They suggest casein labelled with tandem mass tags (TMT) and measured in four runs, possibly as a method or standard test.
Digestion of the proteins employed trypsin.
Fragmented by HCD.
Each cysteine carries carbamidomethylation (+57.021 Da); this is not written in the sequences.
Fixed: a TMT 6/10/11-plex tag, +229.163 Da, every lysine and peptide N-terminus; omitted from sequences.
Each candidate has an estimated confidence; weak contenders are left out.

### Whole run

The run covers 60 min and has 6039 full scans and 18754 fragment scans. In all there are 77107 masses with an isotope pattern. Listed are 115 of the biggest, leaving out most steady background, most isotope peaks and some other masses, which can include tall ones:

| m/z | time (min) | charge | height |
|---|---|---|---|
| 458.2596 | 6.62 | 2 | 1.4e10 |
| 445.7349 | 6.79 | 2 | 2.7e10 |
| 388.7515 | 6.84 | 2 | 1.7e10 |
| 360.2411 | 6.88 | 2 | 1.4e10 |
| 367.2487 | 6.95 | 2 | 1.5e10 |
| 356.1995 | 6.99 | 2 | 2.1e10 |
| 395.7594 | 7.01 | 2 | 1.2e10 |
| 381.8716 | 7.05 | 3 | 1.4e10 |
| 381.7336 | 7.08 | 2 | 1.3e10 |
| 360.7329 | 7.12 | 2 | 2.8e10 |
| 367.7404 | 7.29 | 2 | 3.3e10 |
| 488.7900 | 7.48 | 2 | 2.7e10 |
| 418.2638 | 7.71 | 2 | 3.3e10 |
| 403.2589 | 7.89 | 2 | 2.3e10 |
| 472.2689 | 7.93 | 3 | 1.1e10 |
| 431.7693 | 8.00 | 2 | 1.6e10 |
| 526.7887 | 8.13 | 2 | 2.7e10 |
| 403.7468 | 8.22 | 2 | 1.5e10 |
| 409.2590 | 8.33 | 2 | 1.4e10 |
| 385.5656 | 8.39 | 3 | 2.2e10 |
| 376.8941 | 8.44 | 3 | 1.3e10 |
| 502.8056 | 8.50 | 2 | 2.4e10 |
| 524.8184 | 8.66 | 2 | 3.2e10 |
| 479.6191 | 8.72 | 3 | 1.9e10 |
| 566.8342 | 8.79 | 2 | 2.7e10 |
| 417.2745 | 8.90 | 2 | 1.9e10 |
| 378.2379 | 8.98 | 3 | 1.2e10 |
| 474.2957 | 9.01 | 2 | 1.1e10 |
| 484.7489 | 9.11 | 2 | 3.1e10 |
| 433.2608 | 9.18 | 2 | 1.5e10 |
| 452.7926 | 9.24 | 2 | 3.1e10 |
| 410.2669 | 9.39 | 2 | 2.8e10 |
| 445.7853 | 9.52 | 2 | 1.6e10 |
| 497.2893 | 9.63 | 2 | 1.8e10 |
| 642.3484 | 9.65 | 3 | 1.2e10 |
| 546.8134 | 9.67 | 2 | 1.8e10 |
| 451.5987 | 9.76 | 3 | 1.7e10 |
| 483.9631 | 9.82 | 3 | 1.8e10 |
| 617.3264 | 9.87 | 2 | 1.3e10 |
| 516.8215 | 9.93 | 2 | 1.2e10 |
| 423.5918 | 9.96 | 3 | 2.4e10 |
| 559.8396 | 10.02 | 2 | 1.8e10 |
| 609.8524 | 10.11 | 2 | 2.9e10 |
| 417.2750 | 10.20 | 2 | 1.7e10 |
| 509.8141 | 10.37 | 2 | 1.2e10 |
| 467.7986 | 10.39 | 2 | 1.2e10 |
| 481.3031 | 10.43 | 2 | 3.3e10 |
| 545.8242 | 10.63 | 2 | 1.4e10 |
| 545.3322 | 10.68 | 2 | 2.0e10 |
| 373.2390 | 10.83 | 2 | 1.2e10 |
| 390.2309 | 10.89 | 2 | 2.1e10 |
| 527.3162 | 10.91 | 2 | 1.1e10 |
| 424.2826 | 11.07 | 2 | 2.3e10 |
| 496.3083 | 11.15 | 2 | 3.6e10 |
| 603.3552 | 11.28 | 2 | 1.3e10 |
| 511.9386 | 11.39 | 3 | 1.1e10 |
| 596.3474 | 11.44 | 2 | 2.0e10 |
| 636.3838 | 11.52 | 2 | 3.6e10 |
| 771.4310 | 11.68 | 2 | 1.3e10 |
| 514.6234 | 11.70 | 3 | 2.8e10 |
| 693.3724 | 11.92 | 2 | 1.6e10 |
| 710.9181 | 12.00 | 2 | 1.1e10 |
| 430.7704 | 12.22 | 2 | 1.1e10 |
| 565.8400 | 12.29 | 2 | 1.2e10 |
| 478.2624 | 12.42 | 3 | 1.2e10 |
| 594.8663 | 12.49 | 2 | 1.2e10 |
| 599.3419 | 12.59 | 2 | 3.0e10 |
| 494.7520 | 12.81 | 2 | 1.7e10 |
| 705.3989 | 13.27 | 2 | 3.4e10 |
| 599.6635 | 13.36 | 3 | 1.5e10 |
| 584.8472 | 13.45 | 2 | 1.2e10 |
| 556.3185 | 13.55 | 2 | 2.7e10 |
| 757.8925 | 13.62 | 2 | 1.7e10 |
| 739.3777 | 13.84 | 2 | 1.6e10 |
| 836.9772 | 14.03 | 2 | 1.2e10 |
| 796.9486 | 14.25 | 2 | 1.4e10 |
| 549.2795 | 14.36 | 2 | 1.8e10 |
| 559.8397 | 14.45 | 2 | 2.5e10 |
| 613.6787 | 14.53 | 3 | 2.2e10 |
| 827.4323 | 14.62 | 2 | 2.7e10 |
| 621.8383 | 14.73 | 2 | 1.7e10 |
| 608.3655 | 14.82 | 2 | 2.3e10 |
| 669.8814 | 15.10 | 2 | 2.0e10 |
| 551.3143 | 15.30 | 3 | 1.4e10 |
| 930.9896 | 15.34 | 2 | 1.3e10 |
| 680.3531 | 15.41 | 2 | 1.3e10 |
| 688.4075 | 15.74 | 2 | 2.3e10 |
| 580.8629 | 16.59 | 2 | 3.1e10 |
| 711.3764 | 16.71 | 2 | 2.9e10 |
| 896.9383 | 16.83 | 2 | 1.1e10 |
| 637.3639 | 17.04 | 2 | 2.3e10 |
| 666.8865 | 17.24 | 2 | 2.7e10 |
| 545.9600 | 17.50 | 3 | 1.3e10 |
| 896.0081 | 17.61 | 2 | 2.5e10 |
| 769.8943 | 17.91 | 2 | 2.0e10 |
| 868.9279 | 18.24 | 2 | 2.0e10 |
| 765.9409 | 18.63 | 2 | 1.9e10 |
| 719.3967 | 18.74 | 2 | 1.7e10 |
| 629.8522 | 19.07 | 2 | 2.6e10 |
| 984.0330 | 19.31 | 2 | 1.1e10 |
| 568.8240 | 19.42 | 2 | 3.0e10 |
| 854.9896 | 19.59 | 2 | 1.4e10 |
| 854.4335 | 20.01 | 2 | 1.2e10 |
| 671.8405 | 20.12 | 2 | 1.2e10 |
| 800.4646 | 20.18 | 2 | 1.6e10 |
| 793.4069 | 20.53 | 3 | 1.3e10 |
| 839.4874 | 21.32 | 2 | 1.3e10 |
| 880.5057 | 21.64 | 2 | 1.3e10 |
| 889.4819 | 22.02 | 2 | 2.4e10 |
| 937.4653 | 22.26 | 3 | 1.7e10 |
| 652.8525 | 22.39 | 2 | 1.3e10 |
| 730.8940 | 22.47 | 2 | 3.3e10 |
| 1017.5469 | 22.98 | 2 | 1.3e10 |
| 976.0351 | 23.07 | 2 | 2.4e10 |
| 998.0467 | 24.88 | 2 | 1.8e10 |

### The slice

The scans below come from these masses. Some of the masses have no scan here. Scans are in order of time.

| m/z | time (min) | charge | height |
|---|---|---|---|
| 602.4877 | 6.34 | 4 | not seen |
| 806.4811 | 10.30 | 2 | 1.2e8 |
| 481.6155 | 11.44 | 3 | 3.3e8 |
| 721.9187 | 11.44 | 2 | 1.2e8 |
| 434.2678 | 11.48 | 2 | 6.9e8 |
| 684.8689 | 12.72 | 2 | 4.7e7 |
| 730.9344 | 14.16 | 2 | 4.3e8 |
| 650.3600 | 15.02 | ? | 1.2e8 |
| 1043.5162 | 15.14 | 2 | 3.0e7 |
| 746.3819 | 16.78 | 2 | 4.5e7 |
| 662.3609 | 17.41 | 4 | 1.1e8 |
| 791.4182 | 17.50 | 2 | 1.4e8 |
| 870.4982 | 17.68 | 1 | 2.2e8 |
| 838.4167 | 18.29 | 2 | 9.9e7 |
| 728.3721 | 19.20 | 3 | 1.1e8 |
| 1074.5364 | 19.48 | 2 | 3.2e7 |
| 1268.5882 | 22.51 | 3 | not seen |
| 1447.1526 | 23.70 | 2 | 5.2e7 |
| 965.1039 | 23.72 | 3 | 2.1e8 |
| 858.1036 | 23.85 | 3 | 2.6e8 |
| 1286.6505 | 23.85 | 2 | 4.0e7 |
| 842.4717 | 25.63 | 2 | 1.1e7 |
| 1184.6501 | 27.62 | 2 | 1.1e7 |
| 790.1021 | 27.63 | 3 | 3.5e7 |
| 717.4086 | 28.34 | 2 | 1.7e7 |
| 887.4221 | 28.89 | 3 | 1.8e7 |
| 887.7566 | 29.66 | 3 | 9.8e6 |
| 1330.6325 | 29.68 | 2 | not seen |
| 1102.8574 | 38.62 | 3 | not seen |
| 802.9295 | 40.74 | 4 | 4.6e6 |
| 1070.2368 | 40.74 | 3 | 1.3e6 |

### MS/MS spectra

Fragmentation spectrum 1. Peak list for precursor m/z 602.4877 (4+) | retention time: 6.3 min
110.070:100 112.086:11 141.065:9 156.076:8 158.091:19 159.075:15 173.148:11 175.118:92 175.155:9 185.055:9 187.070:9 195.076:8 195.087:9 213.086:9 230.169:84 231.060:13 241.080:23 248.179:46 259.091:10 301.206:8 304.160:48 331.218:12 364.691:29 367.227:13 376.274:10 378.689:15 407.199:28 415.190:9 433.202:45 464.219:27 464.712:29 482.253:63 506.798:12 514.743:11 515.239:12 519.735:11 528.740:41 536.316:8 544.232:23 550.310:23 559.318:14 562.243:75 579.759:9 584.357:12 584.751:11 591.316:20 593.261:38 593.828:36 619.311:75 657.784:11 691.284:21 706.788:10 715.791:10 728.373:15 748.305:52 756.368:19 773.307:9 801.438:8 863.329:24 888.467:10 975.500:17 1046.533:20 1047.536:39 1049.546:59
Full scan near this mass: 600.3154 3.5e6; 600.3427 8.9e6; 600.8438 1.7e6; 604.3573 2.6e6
Putative IDs:
#1 HDHHGNEEEDDDGEEEER, 99%
Peak labels:
Imm-H: 110.070
Imm-R-17: 112.086
y1-17: 158.091
internal GE-28: 159.075
y1: 175.118
internal GE: 187.070
internal HG: 195.087
tag ion: 230.169
internal DD: 231.060
internal EE-18: 241.080
internal EE: 259.091
y2: 304.160
b1: 367.227
b4^2: 378.689
b5^2: 407.199
y3-18: 415.190
y3: 433.202
b6^2: 464.219
b2: 482.253
b7-18^2: 519.735
b7^2: 528.740
y4-18: 544.232
y4: 562.243
b8-17^2: 584.751
a3: 591.316
b8^2: 593.261
b3: 619.311
b9^2: 657.784
y5: 691.284
b10-17^2: 706.788
a4: 728.373
y6: 748.305
b4: 756.368
y7: 863.329

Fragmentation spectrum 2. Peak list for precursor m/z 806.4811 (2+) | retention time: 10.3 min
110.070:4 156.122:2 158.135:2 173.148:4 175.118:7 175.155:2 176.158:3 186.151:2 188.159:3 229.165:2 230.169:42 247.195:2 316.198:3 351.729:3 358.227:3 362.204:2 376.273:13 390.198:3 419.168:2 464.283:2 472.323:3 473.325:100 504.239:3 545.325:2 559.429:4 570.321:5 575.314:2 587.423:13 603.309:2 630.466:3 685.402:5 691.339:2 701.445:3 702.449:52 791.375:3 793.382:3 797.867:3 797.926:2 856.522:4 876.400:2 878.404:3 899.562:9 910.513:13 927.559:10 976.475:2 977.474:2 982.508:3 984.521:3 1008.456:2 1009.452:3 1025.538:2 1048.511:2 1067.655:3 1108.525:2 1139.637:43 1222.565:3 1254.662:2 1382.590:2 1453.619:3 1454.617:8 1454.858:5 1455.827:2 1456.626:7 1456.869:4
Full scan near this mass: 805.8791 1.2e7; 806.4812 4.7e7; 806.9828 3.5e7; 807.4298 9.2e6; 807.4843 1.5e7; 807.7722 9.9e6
Putative IDs:
#1 KDPGAPDPK, 99%
Peak labels:
tag ion: 230.169
y1: 376.273
b5^2: 464.283
y2: 473.325
a1: 559.429
b7^2: 570.321
b1: 587.423
y4: 685.402
b2: 702.449
b4: 856.522
a5: 899.562
y7: 910.513
b5: 927.559
y8: 1025.538
b7: 1139.637

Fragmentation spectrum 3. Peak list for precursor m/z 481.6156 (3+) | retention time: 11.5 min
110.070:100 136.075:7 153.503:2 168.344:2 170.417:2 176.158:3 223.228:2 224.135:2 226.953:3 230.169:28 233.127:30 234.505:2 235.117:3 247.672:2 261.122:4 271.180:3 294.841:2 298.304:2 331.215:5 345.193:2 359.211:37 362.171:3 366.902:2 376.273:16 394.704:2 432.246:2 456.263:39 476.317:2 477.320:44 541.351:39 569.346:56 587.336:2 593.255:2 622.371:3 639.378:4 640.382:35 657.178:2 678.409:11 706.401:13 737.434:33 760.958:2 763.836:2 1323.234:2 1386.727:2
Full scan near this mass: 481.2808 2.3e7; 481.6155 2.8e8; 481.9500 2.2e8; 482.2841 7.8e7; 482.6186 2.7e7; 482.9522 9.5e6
Putative IDs:
#1 EPIHPYTK, 99%
Peak labels:
Imm-H: 110.070
Imm-Y: 136.075
tag ion: 230.169
internal PY-28: 233.127
internal HP: 235.117
internal PY: 261.122
a1: 331.215
b1: 359.211
internal PYT: 362.171
y1: 376.273
b2: 456.263
y2: 477.320
a3: 541.351
b3: 569.346
y3-18: 622.371
y3: 640.382
a4: 678.409
b4: 706.401
y4: 737.434

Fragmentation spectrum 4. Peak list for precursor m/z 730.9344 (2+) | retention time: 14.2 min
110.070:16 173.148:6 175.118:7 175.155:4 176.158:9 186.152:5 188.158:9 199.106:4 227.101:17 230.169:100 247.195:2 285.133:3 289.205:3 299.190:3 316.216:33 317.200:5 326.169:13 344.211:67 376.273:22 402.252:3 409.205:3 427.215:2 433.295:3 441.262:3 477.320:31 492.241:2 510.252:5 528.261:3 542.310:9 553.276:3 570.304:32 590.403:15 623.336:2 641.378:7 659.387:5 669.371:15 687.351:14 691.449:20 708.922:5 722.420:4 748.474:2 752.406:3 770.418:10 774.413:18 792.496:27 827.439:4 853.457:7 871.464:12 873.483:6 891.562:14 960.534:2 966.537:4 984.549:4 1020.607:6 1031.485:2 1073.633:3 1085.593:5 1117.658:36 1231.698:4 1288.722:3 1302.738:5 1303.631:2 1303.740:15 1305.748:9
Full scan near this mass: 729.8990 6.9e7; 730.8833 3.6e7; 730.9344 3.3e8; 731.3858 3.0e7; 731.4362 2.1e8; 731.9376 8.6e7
Putative IDs:
#1 NPEVTTITK, 99%
Peak labels:
internal PE-28: 199.106
internal PE: 227.101
tag ion: 230.169
a1: 316.216
internal PEV: 326.169
b1: 344.211
y1: 376.273
internal PEVT: 427.215
b2: 441.262
y2: 477.320
internal PEVTT: 528.261
a3: 542.310
b3-17: 553.276
b3: 570.304
y3: 590.403
a4: 641.378
b4: 669.371
y4: 691.449
precursor-17^2: 722.420
b5-18: 752.406
b5: 770.418
y5: 792.496
b6-18: 853.457
b6: 871.464
y6: 891.562
b7-18: 966.537
b7: 984.549
y7: 1020.607
b8: 1085.593
y8: 1117.658

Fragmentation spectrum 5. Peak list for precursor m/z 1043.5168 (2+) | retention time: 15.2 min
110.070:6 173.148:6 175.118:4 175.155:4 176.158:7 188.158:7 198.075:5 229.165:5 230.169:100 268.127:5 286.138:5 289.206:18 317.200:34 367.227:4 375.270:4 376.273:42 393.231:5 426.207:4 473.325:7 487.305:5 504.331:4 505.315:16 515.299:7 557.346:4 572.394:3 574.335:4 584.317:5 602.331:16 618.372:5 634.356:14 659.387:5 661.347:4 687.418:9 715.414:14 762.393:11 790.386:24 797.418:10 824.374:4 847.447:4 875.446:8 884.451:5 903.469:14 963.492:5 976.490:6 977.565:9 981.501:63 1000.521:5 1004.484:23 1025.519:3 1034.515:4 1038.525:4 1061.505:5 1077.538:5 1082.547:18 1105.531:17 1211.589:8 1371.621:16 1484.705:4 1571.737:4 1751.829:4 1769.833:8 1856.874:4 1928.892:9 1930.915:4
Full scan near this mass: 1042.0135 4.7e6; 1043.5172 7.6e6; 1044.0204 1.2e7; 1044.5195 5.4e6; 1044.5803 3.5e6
Putative IDs:
#1 SPTSLCETPSYEEK, 99%
Peak labels:
tag ion: 230.169
internal PTS-18: 268.127
internal PTS: 286.138
a1: 289.206
b1: 317.200
y1: 376.273
a3: 487.305
y2: 505.315
b3: 515.299
a4: 574.335
b4-18: 584.317
b4: 602.331
y3: 634.356
a5: 687.418
b5: 715.414
y4: 797.418
a6: 847.447
b6: 875.446
y5: 884.451
y6-18: 963.492
a7: 976.490
y6: 981.501
b7: 1004.484
precursor-18^2: 1034.515
a8: 1077.538
y7: 1082.547
b8: 1105.531
y8: 1211.589
y9: 1371.621
y10: 1484.705
y11: 1571.737
y13-18: 1751.829
y13: 1769.833

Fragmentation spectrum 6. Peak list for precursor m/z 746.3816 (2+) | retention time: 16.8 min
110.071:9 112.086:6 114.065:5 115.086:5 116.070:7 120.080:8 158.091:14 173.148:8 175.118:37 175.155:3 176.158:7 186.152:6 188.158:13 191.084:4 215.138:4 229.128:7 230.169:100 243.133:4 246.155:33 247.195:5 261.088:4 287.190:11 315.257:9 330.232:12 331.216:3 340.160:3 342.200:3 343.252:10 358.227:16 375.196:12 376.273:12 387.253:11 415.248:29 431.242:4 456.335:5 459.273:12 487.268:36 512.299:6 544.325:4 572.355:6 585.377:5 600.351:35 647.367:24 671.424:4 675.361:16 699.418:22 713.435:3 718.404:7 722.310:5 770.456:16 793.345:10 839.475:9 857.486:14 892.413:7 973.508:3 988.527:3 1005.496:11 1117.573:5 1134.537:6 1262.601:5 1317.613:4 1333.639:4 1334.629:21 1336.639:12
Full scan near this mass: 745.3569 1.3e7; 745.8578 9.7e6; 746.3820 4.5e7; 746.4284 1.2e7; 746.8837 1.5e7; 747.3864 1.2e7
Putative IDs:
#1 QELVASMEEAR, 99%
Peak labels:
Imm-R-17: 112.086
y1-17: 158.091
y1: 175.118
internal EL-28: 215.138
y2-17: 229.128
tag ion: 230.169
internal EL: 243.133
y2: 246.155
internal ME: 261.088
a1: 330.232
internal ELV: 342.200
b1: 358.227
y3: 375.196
a2: 459.273
b2: 487.268
a3: 572.355
b3: 600.351
a4: 671.424
b4: 699.418
y6: 722.310
b5: 770.456
y7: 793.345
b6-18: 839.475
b6: 857.486
y8: 892.413
b7: 988.527
y9: 1005.496
b8: 1117.573
y10: 1134.537

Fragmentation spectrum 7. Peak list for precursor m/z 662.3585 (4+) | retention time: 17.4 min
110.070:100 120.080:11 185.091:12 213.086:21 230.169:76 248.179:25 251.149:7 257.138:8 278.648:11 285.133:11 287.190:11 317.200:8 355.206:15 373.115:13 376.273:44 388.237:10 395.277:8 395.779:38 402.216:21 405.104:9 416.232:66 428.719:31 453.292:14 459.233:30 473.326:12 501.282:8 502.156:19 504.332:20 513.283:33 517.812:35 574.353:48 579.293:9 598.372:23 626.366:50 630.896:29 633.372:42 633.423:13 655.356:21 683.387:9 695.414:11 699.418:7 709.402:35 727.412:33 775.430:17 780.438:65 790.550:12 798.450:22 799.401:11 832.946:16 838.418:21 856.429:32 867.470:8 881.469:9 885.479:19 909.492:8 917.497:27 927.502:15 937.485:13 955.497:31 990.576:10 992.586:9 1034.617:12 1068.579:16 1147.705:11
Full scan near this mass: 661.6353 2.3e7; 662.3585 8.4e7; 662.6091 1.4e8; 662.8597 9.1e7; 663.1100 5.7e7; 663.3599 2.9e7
Putative IDs:
#1 GEPLTASPDCEIIEDGKK, 99%
Peak labels:
internal SP: 185.091
internal PD: 213.086
tag ion: 230.169
b1: 287.190
internal PDC: 373.115
y1: 376.273
a2: 388.237
y3^2: 395.779
internal DCE: 405.104
b2: 416.232
y4^2: 453.292
internal PDCE: 502.156
b3: 513.283
y5^2: 517.812
y6^2: 574.353
a4: 598.372
b4: 626.366
y7^2: 630.896
y8^2: 695.414
a5: 699.418
b5-18: 709.402
b5: 727.412
y9^2: 775.430
b6-18: 780.438
y3: 790.550
b6: 798.450
y10^2: 832.946
b7-18: 867.470
y11^2: 881.469
b7: 885.479
y5: 1034.617
y6: 1147.705

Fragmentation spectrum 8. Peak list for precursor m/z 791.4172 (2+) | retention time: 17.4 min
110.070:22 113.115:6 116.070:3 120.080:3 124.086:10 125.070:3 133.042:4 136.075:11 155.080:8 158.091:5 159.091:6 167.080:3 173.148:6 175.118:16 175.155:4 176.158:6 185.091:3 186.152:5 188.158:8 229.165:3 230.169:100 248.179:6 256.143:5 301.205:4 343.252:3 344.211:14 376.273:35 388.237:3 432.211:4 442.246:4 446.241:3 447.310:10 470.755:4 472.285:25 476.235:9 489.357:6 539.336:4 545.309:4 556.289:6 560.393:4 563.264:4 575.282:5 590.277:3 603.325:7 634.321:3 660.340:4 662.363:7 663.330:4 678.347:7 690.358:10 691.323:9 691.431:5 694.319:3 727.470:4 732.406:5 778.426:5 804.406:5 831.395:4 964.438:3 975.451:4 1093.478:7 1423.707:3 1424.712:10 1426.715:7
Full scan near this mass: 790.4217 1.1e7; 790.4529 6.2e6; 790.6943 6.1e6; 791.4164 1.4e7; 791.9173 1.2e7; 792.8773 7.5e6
Putative IDs:
#1 MDSQICELK, 99%
Peak labels:
Imm-C(cam): 133.042
tag ion: 230.169
y1: 376.273
b2: 476.235
y2: 489.357
b3: 563.264
a4: 663.330
b4: 691.323
y4: 778.426
b5: 804.406
b6: 964.438
b7: 1093.478

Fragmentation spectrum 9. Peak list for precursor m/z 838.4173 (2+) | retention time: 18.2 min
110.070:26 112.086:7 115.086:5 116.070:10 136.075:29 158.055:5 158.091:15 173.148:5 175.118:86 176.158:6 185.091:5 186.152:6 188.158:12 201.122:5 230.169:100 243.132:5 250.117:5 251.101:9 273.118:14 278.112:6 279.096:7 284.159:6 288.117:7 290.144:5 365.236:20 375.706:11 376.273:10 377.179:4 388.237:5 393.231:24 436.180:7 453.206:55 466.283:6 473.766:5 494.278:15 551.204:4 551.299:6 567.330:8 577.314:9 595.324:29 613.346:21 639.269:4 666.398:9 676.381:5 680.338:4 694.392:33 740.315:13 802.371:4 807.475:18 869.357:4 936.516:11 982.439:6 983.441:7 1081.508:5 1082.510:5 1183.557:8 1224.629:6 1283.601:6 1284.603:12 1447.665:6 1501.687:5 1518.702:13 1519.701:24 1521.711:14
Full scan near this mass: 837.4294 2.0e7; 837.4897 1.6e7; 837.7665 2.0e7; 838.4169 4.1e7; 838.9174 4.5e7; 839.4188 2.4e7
Putative IDs:
#1 YTTVLETADYDR, 99%
Peak labels:
Imm-R-17: 112.086
Imm-Y: 136.075
y1-17: 158.091
y1: 175.118
internal TV: 201.122
tag ion: 230.169
internal LE: 243.132
internal DY-28: 251.101
y2-17: 273.118
internal DY: 279.096
internal TAD: 288.117
y2: 290.144
a1: 365.236
b1: 393.231
y3-17: 436.180
y3: 453.206
a2: 466.283
b2: 494.278
y4-17: 551.204
a3: 567.330
b3-18: 577.314
b3: 595.324
y5: 639.269
a4: 666.398
b4-18: 676.381
b4: 694.392
y6: 740.315
b5: 807.475
y7: 869.357
b6: 936.516
y8: 982.439
y9: 1081.508
y9 iso1: 1082.510
y11: 1283.601

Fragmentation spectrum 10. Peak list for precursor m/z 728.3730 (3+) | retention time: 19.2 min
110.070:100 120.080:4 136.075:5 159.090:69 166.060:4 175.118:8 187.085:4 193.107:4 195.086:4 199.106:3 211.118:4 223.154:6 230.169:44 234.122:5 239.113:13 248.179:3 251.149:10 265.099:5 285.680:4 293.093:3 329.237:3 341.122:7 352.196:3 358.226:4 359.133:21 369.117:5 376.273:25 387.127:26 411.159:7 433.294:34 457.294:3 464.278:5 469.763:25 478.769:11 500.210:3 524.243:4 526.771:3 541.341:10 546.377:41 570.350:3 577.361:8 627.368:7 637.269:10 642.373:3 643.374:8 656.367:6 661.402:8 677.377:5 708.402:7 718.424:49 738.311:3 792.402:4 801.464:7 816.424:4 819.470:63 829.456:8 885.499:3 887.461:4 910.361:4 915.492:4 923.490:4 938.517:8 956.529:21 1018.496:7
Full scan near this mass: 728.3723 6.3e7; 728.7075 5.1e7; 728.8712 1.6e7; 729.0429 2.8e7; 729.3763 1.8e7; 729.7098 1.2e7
Putative IDs:
#1 PHLMSQELPEDWDK, 90%
Peak labels:
Imm-H: 110.070
Imm-W: 159.090
tag ion: 230.169
y1: 376.273
b2: 464.278
b7^2: 526.771
b3: 577.361
y3: 677.377
b4: 708.402
y4: 792.402
b6: 923.490
y6: 1018.496

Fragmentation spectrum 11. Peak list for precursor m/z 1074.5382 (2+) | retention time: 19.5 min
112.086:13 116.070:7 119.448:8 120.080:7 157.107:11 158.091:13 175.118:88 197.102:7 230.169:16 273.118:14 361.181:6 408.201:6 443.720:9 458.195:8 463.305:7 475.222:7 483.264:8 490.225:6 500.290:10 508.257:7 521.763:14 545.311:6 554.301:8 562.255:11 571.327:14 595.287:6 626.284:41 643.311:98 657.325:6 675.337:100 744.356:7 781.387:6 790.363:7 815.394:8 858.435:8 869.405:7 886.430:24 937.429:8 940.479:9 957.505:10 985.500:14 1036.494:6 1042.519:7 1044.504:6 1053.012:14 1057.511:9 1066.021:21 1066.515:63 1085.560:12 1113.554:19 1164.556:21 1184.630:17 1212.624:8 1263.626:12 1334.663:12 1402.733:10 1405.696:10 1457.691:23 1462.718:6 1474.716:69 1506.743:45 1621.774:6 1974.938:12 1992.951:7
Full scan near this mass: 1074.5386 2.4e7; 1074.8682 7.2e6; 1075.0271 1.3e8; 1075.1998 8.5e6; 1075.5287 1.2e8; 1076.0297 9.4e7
Putative IDs: no peptide assigned

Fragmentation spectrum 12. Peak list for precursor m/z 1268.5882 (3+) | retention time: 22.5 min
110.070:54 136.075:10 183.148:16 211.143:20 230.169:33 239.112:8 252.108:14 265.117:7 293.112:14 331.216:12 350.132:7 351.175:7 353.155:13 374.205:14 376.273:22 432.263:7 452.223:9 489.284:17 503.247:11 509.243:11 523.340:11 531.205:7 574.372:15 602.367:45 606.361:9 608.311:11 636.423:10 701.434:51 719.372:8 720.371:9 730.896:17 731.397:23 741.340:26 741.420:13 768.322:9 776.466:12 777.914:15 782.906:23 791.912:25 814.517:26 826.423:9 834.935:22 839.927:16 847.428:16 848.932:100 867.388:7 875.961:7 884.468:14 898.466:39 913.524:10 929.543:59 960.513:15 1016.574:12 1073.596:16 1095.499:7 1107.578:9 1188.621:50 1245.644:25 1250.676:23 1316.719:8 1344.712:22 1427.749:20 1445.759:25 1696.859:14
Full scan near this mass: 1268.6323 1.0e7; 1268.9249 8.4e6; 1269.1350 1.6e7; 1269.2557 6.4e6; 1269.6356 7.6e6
Putative IDs:
#1 ATSTEQLFTCQETECCELSSLADHGITEK, 90%
Peak labels:
Imm-H: 110.070
tag ion: 230.169
y1: 376.273
b3: 489.284
y3: 606.361
y4-18: 701.434
b5: 719.372
y5: 776.466
b6: 847.428
y6: 913.524
b7: 960.513
b8: 1107.578

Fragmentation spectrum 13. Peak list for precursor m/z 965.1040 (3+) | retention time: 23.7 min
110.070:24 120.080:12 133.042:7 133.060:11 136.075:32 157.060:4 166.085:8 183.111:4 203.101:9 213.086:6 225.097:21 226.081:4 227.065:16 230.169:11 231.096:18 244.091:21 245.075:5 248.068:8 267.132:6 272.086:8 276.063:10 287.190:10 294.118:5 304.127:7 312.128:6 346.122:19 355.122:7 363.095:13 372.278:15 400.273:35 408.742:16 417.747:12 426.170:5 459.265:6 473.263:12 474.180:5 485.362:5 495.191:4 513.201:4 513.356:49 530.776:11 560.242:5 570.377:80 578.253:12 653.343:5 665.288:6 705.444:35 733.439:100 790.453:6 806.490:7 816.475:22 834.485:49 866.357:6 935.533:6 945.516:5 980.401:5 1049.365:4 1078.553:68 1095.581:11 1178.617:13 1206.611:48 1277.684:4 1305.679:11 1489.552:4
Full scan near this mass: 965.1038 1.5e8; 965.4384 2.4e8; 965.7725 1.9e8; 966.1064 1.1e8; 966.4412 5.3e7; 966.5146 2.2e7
Putative IDs:
#1 GILGYTEDQVVSCDFNSNSHSSTF, 99%
Peak labels:
Imm-H: 110.070
Imm-F: 120.080
Imm-C(cam): 133.042
Imm-Y: 136.075
y1: 166.085
internal TE-28: 203.101
internal TE-18: 213.086
internal SH: 225.097
internal ED-18: 227.065
tag ion: 230.169
internal TE: 231.096
internal DQ: 244.091
internal ED: 245.075
internal SC: 248.068
y2: 267.132
internal CD: 276.063
b1: 287.190
internal SHS-18: 294.118
internal SHS: 312.128
internal TED: 346.122
internal SCD: 363.095
a2: 372.278
b2: 400.273
internal SNSH: 426.170
internal TEDQ: 474.180
a3: 485.362
b3: 513.356
y5-18: 560.242
b4: 570.377
y5: 578.253
y6: 665.288
a5: 705.444
b5: 733.439
a6: 806.490
b6-18: 816.475
b6: 834.485
y8: 866.357
b7-18: 945.516
y9: 980.401
b8: 1078.553
a9: 1178.617
b9: 1206.611
a10: 1277.684
b10: 1305.679
y13: 1489.552

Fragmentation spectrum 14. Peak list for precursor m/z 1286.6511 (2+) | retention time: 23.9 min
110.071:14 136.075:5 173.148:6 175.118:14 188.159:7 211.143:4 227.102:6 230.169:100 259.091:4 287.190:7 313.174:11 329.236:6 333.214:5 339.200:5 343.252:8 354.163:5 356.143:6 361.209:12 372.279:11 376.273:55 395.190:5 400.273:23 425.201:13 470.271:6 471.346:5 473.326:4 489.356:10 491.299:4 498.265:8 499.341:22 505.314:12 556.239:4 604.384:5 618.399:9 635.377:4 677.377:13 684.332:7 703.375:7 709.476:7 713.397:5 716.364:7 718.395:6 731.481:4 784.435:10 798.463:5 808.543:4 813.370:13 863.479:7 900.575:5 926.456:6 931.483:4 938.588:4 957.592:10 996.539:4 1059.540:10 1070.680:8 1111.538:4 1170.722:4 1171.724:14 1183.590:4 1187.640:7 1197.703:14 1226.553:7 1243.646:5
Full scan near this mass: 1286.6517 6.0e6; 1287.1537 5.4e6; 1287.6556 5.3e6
Putative IDs:
#1 MHGEELANDELLQSVWDK, 99%
Peak labels:
Imm-H: 110.071
tag ion: 230.169
a1: 333.214
b1: 361.209
y1: 376.273
a2: 470.271
y2: 491.299
b2: 498.265
y3: 677.377
b4: 684.332
b5: 813.370
y5: 863.479
b6: 926.456
b8: 1111.538
b9: 1226.553

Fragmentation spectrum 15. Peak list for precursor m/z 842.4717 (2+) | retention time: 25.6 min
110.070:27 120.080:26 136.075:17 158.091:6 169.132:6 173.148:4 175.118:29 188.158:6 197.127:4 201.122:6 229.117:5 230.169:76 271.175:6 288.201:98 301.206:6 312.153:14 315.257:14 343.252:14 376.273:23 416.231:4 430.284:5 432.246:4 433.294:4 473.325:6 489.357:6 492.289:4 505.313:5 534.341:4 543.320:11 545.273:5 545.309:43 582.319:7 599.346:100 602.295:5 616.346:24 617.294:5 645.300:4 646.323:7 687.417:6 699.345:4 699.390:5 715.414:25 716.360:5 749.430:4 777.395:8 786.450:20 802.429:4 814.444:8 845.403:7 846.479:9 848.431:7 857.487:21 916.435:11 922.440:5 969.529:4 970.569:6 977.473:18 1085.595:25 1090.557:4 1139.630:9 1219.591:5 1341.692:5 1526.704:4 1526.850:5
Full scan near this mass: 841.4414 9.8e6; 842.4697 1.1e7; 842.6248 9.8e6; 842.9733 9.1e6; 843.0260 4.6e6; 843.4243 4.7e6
Putative IDs:
#1 ISDAVAALDPVDLR, 99%
Peak labels:
y1-17: 158.091
internal PV-28: 169.132
y1: 175.118
internal PV: 197.127
internal LD-28: 201.122
internal LD: 229.117
tag ion: 230.169
y2-17: 271.175
y2: 288.201
internal DPV: 312.153
a1: 315.257
b1: 343.252
b2: 430.284
b3: 545.309
y5-17: 582.319
y5: 599.346
b4: 616.346
a5: 687.417
b5: 715.414
b6: 786.450
b7: 857.487
y9: 969.529
b8: 970.569
b9: 1085.595
y11: 1139.630
y13: 1341.692

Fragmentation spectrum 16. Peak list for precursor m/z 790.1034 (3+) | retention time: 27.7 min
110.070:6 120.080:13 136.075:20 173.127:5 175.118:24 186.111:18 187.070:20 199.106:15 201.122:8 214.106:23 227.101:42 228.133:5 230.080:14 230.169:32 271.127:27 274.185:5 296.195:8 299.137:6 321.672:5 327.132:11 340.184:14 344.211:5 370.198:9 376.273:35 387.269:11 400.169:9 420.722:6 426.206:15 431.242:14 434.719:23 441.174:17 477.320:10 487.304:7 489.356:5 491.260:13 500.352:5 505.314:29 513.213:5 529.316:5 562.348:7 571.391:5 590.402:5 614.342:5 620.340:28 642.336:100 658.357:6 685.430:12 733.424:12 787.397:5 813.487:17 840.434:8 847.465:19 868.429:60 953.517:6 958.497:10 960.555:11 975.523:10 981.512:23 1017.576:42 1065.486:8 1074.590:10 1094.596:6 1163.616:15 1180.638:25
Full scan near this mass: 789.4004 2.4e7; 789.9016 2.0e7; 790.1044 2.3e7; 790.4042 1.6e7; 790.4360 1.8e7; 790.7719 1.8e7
Putative IDs:
#1 NSPNPELLSLVQNLDEK, 99%
Peak labels:
tag ion: 230.169
internal PEL: 340.184
b1: 344.211
y1: 376.273
b2: 431.242
y2-18: 487.304
y2: 505.314
a4: 614.342
y3: 620.340
b4: 642.336
y4: 733.424
a6: 840.434
y5: 847.465
b6: 868.429
a7: 953.517
y6-17: 958.497
y6: 975.523
b7: 981.512
y7: 1074.590
b8: 1094.596
b9-18: 1163.616

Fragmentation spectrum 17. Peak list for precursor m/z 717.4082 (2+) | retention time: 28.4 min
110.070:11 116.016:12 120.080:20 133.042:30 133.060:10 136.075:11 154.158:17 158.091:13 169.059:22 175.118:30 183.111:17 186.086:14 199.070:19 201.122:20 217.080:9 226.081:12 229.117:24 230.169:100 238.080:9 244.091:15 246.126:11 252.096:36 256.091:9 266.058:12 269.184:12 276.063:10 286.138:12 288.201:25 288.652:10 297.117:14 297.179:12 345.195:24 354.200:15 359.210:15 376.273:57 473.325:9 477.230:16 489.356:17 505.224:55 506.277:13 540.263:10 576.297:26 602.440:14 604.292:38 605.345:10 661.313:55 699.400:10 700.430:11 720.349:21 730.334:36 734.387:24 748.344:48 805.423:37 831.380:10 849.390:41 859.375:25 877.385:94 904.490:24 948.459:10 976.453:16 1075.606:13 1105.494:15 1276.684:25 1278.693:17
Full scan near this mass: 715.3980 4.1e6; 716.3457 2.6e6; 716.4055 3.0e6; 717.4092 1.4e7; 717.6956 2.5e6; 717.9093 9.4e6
Putative IDs:
#1 EFVEAVLELR, 99%
Peak labels:
Imm-F: 120.080
y1-17: 158.091
y1: 175.118
tag ion: 230.169
y2: 288.201
b1: 359.210
b2: 506.277
b3: 605.345
y6: 700.430
b4: 734.387
b5: 805.423
b6: 904.490
y9: 1075.606

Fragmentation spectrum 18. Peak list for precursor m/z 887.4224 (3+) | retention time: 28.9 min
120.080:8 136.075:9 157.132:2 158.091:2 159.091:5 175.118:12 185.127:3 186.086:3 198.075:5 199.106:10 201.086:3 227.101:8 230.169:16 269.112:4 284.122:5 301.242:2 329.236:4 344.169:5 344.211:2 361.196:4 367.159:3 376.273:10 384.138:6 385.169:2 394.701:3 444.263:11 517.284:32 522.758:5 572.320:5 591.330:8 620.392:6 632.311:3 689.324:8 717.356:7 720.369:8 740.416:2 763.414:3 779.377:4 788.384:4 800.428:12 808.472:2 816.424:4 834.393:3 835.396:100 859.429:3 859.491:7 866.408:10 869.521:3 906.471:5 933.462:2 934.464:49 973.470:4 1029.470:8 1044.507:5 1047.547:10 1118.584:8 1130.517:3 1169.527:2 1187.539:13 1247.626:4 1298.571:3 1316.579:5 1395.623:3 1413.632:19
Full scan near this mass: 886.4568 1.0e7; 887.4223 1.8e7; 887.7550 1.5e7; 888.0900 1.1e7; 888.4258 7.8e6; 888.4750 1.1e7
Putative IDs:
#1 VDFEDVIAEPEGTYSFDGVWR, 99%
Peak labels:
Imm-F: 120.080
Imm-Y: 136.075
internal IA-28: 157.132
y1-17: 158.091
Imm-W: 159.091
y1: 175.118
internal IA: 185.127
internal EP-28: 199.106
internal AE: 201.086
internal EP: 227.101
tag ion: 230.169
internal PEG: 284.122
a1: 301.242
b1: 329.236
y2-17: 344.169
y2: 361.196
internal PEGT: 385.169
b2: 444.263
y4: 517.284
b3: 591.330
y5: 632.311
b4: 720.369
y6: 779.377
b5: 835.396
y7: 866.408
a6: 906.471
b6: 934.464
y8: 1029.470
b7: 1047.547
b8: 1118.584
y9: 1130.517
y10-18: 1169.527
y10: 1187.539
b9: 1247.626
y11-18: 1298.571
y11: 1316.579
y12-18: 1395.623
y12: 1413.632

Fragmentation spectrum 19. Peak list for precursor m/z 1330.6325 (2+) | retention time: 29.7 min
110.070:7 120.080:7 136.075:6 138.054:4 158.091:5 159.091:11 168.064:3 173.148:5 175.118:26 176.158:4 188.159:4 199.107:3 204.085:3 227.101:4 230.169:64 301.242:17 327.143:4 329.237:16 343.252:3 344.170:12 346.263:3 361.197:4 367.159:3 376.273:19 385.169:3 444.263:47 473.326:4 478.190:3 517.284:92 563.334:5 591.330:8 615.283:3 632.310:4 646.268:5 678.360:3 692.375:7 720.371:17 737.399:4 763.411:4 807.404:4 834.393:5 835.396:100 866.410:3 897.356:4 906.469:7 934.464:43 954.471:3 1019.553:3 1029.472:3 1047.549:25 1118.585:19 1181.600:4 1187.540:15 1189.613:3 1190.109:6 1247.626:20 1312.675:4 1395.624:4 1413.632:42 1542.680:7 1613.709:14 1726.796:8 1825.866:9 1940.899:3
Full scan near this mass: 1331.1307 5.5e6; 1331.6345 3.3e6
The same neutral mass as scan 18, at another charge. Recurring here: scan 18's y1, y2, y4, y5, y7, y8, y10 and y12.
Putative IDs:
#1 VDFEDVIAEPEGTYSFDGVWR, 99%
Peak labels:
Imm-F: 120.080
Imm-Y: 136.075
y1-17: 158.091
Imm-W: 159.091
y1: 175.118
internal EP-28: 199.107
internal EP: 227.101
tag ion: 230.169
a1: 301.242
b1: 329.237
y2-17: 344.170
y2: 361.197
internal PEGT: 385.169
b2: 444.263
y4: 517.284
a3: 563.334
b3: 591.330
y5-17: 615.283
y5: 632.310
a4: 692.375
b4: 720.371
a5: 807.404
b5: 835.396
y7: 866.410
a6: 906.469
b6: 934.464
a7: 1019.553
y8: 1029.472
b7: 1047.549
b8: 1118.585
y10: 1187.540
b9: 1247.626
y12-18: 1395.624
y12: 1413.632
y13: 1542.680
y14: 1613.709
y15: 1726.796
y16: 1825.866
y17: 1940.899

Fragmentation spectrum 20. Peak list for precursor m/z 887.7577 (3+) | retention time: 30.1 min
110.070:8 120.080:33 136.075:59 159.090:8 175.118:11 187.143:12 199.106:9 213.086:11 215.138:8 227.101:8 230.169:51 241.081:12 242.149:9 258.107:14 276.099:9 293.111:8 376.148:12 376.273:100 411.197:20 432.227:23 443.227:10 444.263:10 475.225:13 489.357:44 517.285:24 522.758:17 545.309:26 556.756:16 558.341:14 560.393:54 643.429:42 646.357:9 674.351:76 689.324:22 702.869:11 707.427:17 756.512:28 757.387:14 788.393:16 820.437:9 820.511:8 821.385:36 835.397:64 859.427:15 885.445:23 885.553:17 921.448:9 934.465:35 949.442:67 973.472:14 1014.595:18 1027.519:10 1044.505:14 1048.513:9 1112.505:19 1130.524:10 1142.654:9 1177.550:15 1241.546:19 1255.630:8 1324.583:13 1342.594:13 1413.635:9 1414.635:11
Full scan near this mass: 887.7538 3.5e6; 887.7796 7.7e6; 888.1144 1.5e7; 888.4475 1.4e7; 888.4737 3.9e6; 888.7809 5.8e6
Putative IDs:
#1 VDFEDVIAEPEGTYSFDGVWR as its M+1 isotope, 65%
Peak labels:
Imm-F: 120.080
Imm-Y: 136.075
Imm-W: 159.090
y1: 175.118
tag ion: 230.169
b2: 444.263
y4: 517.285
y9-18^2: 556.756
b5: 835.397
b6: 934.465
y9-18: 1112.505
y9: 1130.524
y12: 1413.635
y12 iso1: 1414.635

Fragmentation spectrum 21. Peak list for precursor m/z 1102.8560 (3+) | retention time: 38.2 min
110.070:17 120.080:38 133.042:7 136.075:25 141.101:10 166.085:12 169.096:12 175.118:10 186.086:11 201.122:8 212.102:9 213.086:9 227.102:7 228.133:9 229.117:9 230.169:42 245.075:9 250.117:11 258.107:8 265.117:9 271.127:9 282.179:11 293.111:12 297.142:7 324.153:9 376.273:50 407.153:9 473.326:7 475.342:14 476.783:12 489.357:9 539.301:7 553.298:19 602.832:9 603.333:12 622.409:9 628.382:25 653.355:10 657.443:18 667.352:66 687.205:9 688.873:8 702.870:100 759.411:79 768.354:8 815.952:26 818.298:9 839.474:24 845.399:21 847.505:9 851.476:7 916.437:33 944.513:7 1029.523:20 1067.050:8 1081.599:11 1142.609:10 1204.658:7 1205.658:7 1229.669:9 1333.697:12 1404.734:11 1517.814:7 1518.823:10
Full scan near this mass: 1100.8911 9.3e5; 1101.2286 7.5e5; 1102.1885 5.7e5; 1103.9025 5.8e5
Putative IDs:
#1 EEEVEALM[Oxidation]AGQEDSNGCINYEAFVK, 90%
Peak labels:
Imm-F: 120.080
Imm-C(cam): 133.042
Imm-Y: 136.075
tag ion: 230.169
y1: 376.273
internal NYE: 407.153
y2: 475.342
y3: 622.409
b5: 845.399
b6: 916.437
b7: 1029.523

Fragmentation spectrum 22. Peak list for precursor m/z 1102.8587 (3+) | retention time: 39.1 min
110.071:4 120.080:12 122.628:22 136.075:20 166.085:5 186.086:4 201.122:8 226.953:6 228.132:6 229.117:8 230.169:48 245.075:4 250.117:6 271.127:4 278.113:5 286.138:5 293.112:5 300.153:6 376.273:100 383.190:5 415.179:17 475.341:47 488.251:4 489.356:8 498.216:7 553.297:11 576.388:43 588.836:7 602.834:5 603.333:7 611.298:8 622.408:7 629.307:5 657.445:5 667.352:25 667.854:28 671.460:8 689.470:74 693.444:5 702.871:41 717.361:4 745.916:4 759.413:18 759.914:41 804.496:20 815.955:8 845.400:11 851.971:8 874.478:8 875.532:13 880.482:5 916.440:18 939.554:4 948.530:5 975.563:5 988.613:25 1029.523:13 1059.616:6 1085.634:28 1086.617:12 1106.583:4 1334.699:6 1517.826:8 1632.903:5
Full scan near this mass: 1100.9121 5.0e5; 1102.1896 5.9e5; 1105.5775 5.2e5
The same precursor as scan 21. Recurring here: that scan's b5, b6, b7, y1, y2 and y3.
Putative IDs:
#1 EEEVEALM[Oxidation]AGQEDSNGCINYEAFVK, 85%
Peak labels:
Imm-F: 120.080
Imm-Y: 136.075
tag ion: 230.169
internal VEA: 300.153
y1: 376.273
y2: 475.341
b2: 488.251
y3: 622.408
y4: 693.444
b5: 845.400
b6: 916.440
b7: 1029.523

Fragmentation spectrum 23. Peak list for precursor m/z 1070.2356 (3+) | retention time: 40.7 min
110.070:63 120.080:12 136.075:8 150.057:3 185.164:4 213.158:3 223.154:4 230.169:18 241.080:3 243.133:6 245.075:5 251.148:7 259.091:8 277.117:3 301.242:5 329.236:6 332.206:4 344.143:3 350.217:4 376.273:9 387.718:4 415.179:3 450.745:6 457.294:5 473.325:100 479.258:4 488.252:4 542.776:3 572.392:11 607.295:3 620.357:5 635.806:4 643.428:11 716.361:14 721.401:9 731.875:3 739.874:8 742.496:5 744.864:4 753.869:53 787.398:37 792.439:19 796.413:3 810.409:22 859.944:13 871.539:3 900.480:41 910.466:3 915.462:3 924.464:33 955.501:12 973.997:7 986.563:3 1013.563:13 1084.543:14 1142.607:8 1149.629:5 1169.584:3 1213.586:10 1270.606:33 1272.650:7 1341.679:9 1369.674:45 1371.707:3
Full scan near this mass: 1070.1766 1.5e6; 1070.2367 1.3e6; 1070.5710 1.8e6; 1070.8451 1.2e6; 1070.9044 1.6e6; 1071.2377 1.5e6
Putative IDs:
#1 VQYTAYEEGVHLVEVLYDEVAVPK, 99%
Peak labels:
Imm-H: 110.070
Imm-Y: 136.075
internal LV-28: 185.164
internal LV: 213.158
internal HL-28: 223.154
tag ion: 230.169
internal EE-18: 241.080
internal DE: 245.075
internal HL: 251.148
internal EE: 259.091
a1: 301.242
b1: 329.236
internal DEV: 344.143
internal VHL: 350.217
y1: 376.273
internal EEGV: 415.179
b2: 457.294
y2: 473.325
internal HLVE: 479.258
y3: 572.392
b3: 620.357
y4: 643.428
b4: 721.401
y5: 742.496
b11-18^2: 744.864
b11^2: 753.869
b5: 792.439
b12^2: 810.409
b13^2: 859.944
y6: 871.539
b14-18^2: 915.462
b14^2: 924.464
b6: 955.501
b15^2: 973.997
y7: 986.563
b7: 1084.543
y8: 1149.629
b18^2: 1169.584
b8: 1213.586
b9: 1270.606
a10: 1341.679
b10: 1369.674

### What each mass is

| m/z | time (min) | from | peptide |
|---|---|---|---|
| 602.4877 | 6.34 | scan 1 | HDHHGNEEEDDDGEEEER |
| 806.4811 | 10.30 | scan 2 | KDPGAPDPK |
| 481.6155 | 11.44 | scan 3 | EPIHPYTK |
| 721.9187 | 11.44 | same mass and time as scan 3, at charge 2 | EPIHPYTK |
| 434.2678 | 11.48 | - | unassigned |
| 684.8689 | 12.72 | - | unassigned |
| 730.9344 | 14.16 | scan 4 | NPEVTTITK |
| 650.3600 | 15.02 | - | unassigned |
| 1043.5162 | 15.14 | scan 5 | SPTSLCETPSYEEK |
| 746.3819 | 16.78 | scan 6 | QELVASMEEAR |
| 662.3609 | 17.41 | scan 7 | GEPLTASPDCEIIEDGKK |
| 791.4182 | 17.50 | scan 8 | MDSQICELK |
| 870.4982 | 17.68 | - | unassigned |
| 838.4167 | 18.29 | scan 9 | YTTVLETADYDR |
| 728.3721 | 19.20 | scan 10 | PHLMSQELPEDWDK |
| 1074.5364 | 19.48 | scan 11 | unassigned |
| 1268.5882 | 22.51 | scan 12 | ATSTEQLFTCQETECCELSSLADHGITEK |
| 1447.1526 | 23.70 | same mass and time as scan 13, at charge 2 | GILGYTEDQVVSCDFNSNSHSSTF |
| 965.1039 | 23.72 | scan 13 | GILGYTEDQVVSCDFNSNSHSSTF |
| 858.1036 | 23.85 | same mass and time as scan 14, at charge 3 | MHGEELANDELLQSVWDK |
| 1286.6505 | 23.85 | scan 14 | MHGEELANDELLQSVWDK |
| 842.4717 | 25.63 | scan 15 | ISDAVAALDPVDLR |
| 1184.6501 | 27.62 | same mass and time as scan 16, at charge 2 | NSPNPELLSLVQNLDEK |
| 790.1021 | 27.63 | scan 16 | NSPNPELLSLVQNLDEK |
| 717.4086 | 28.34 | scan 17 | EFVEAVLELR |
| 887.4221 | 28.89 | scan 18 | VDFEDVIAEPEGTYSFDGVWR |
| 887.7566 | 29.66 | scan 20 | VDFEDVIAEPEGTYSFDGVWR as its M+1 isotope (uncertain) |
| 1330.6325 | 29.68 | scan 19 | VDFEDVIAEPEGTYSFDGVWR |
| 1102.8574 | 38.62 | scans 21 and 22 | EEEVEALM[Oxidation]AGQEDSNGCINYEAFVK |
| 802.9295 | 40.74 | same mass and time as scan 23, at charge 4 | VQYTAYEEGVHLVEVLYDEVAVPK |
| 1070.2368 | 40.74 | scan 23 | VQYTAYEEGVHLVEVLYDEVAVPK |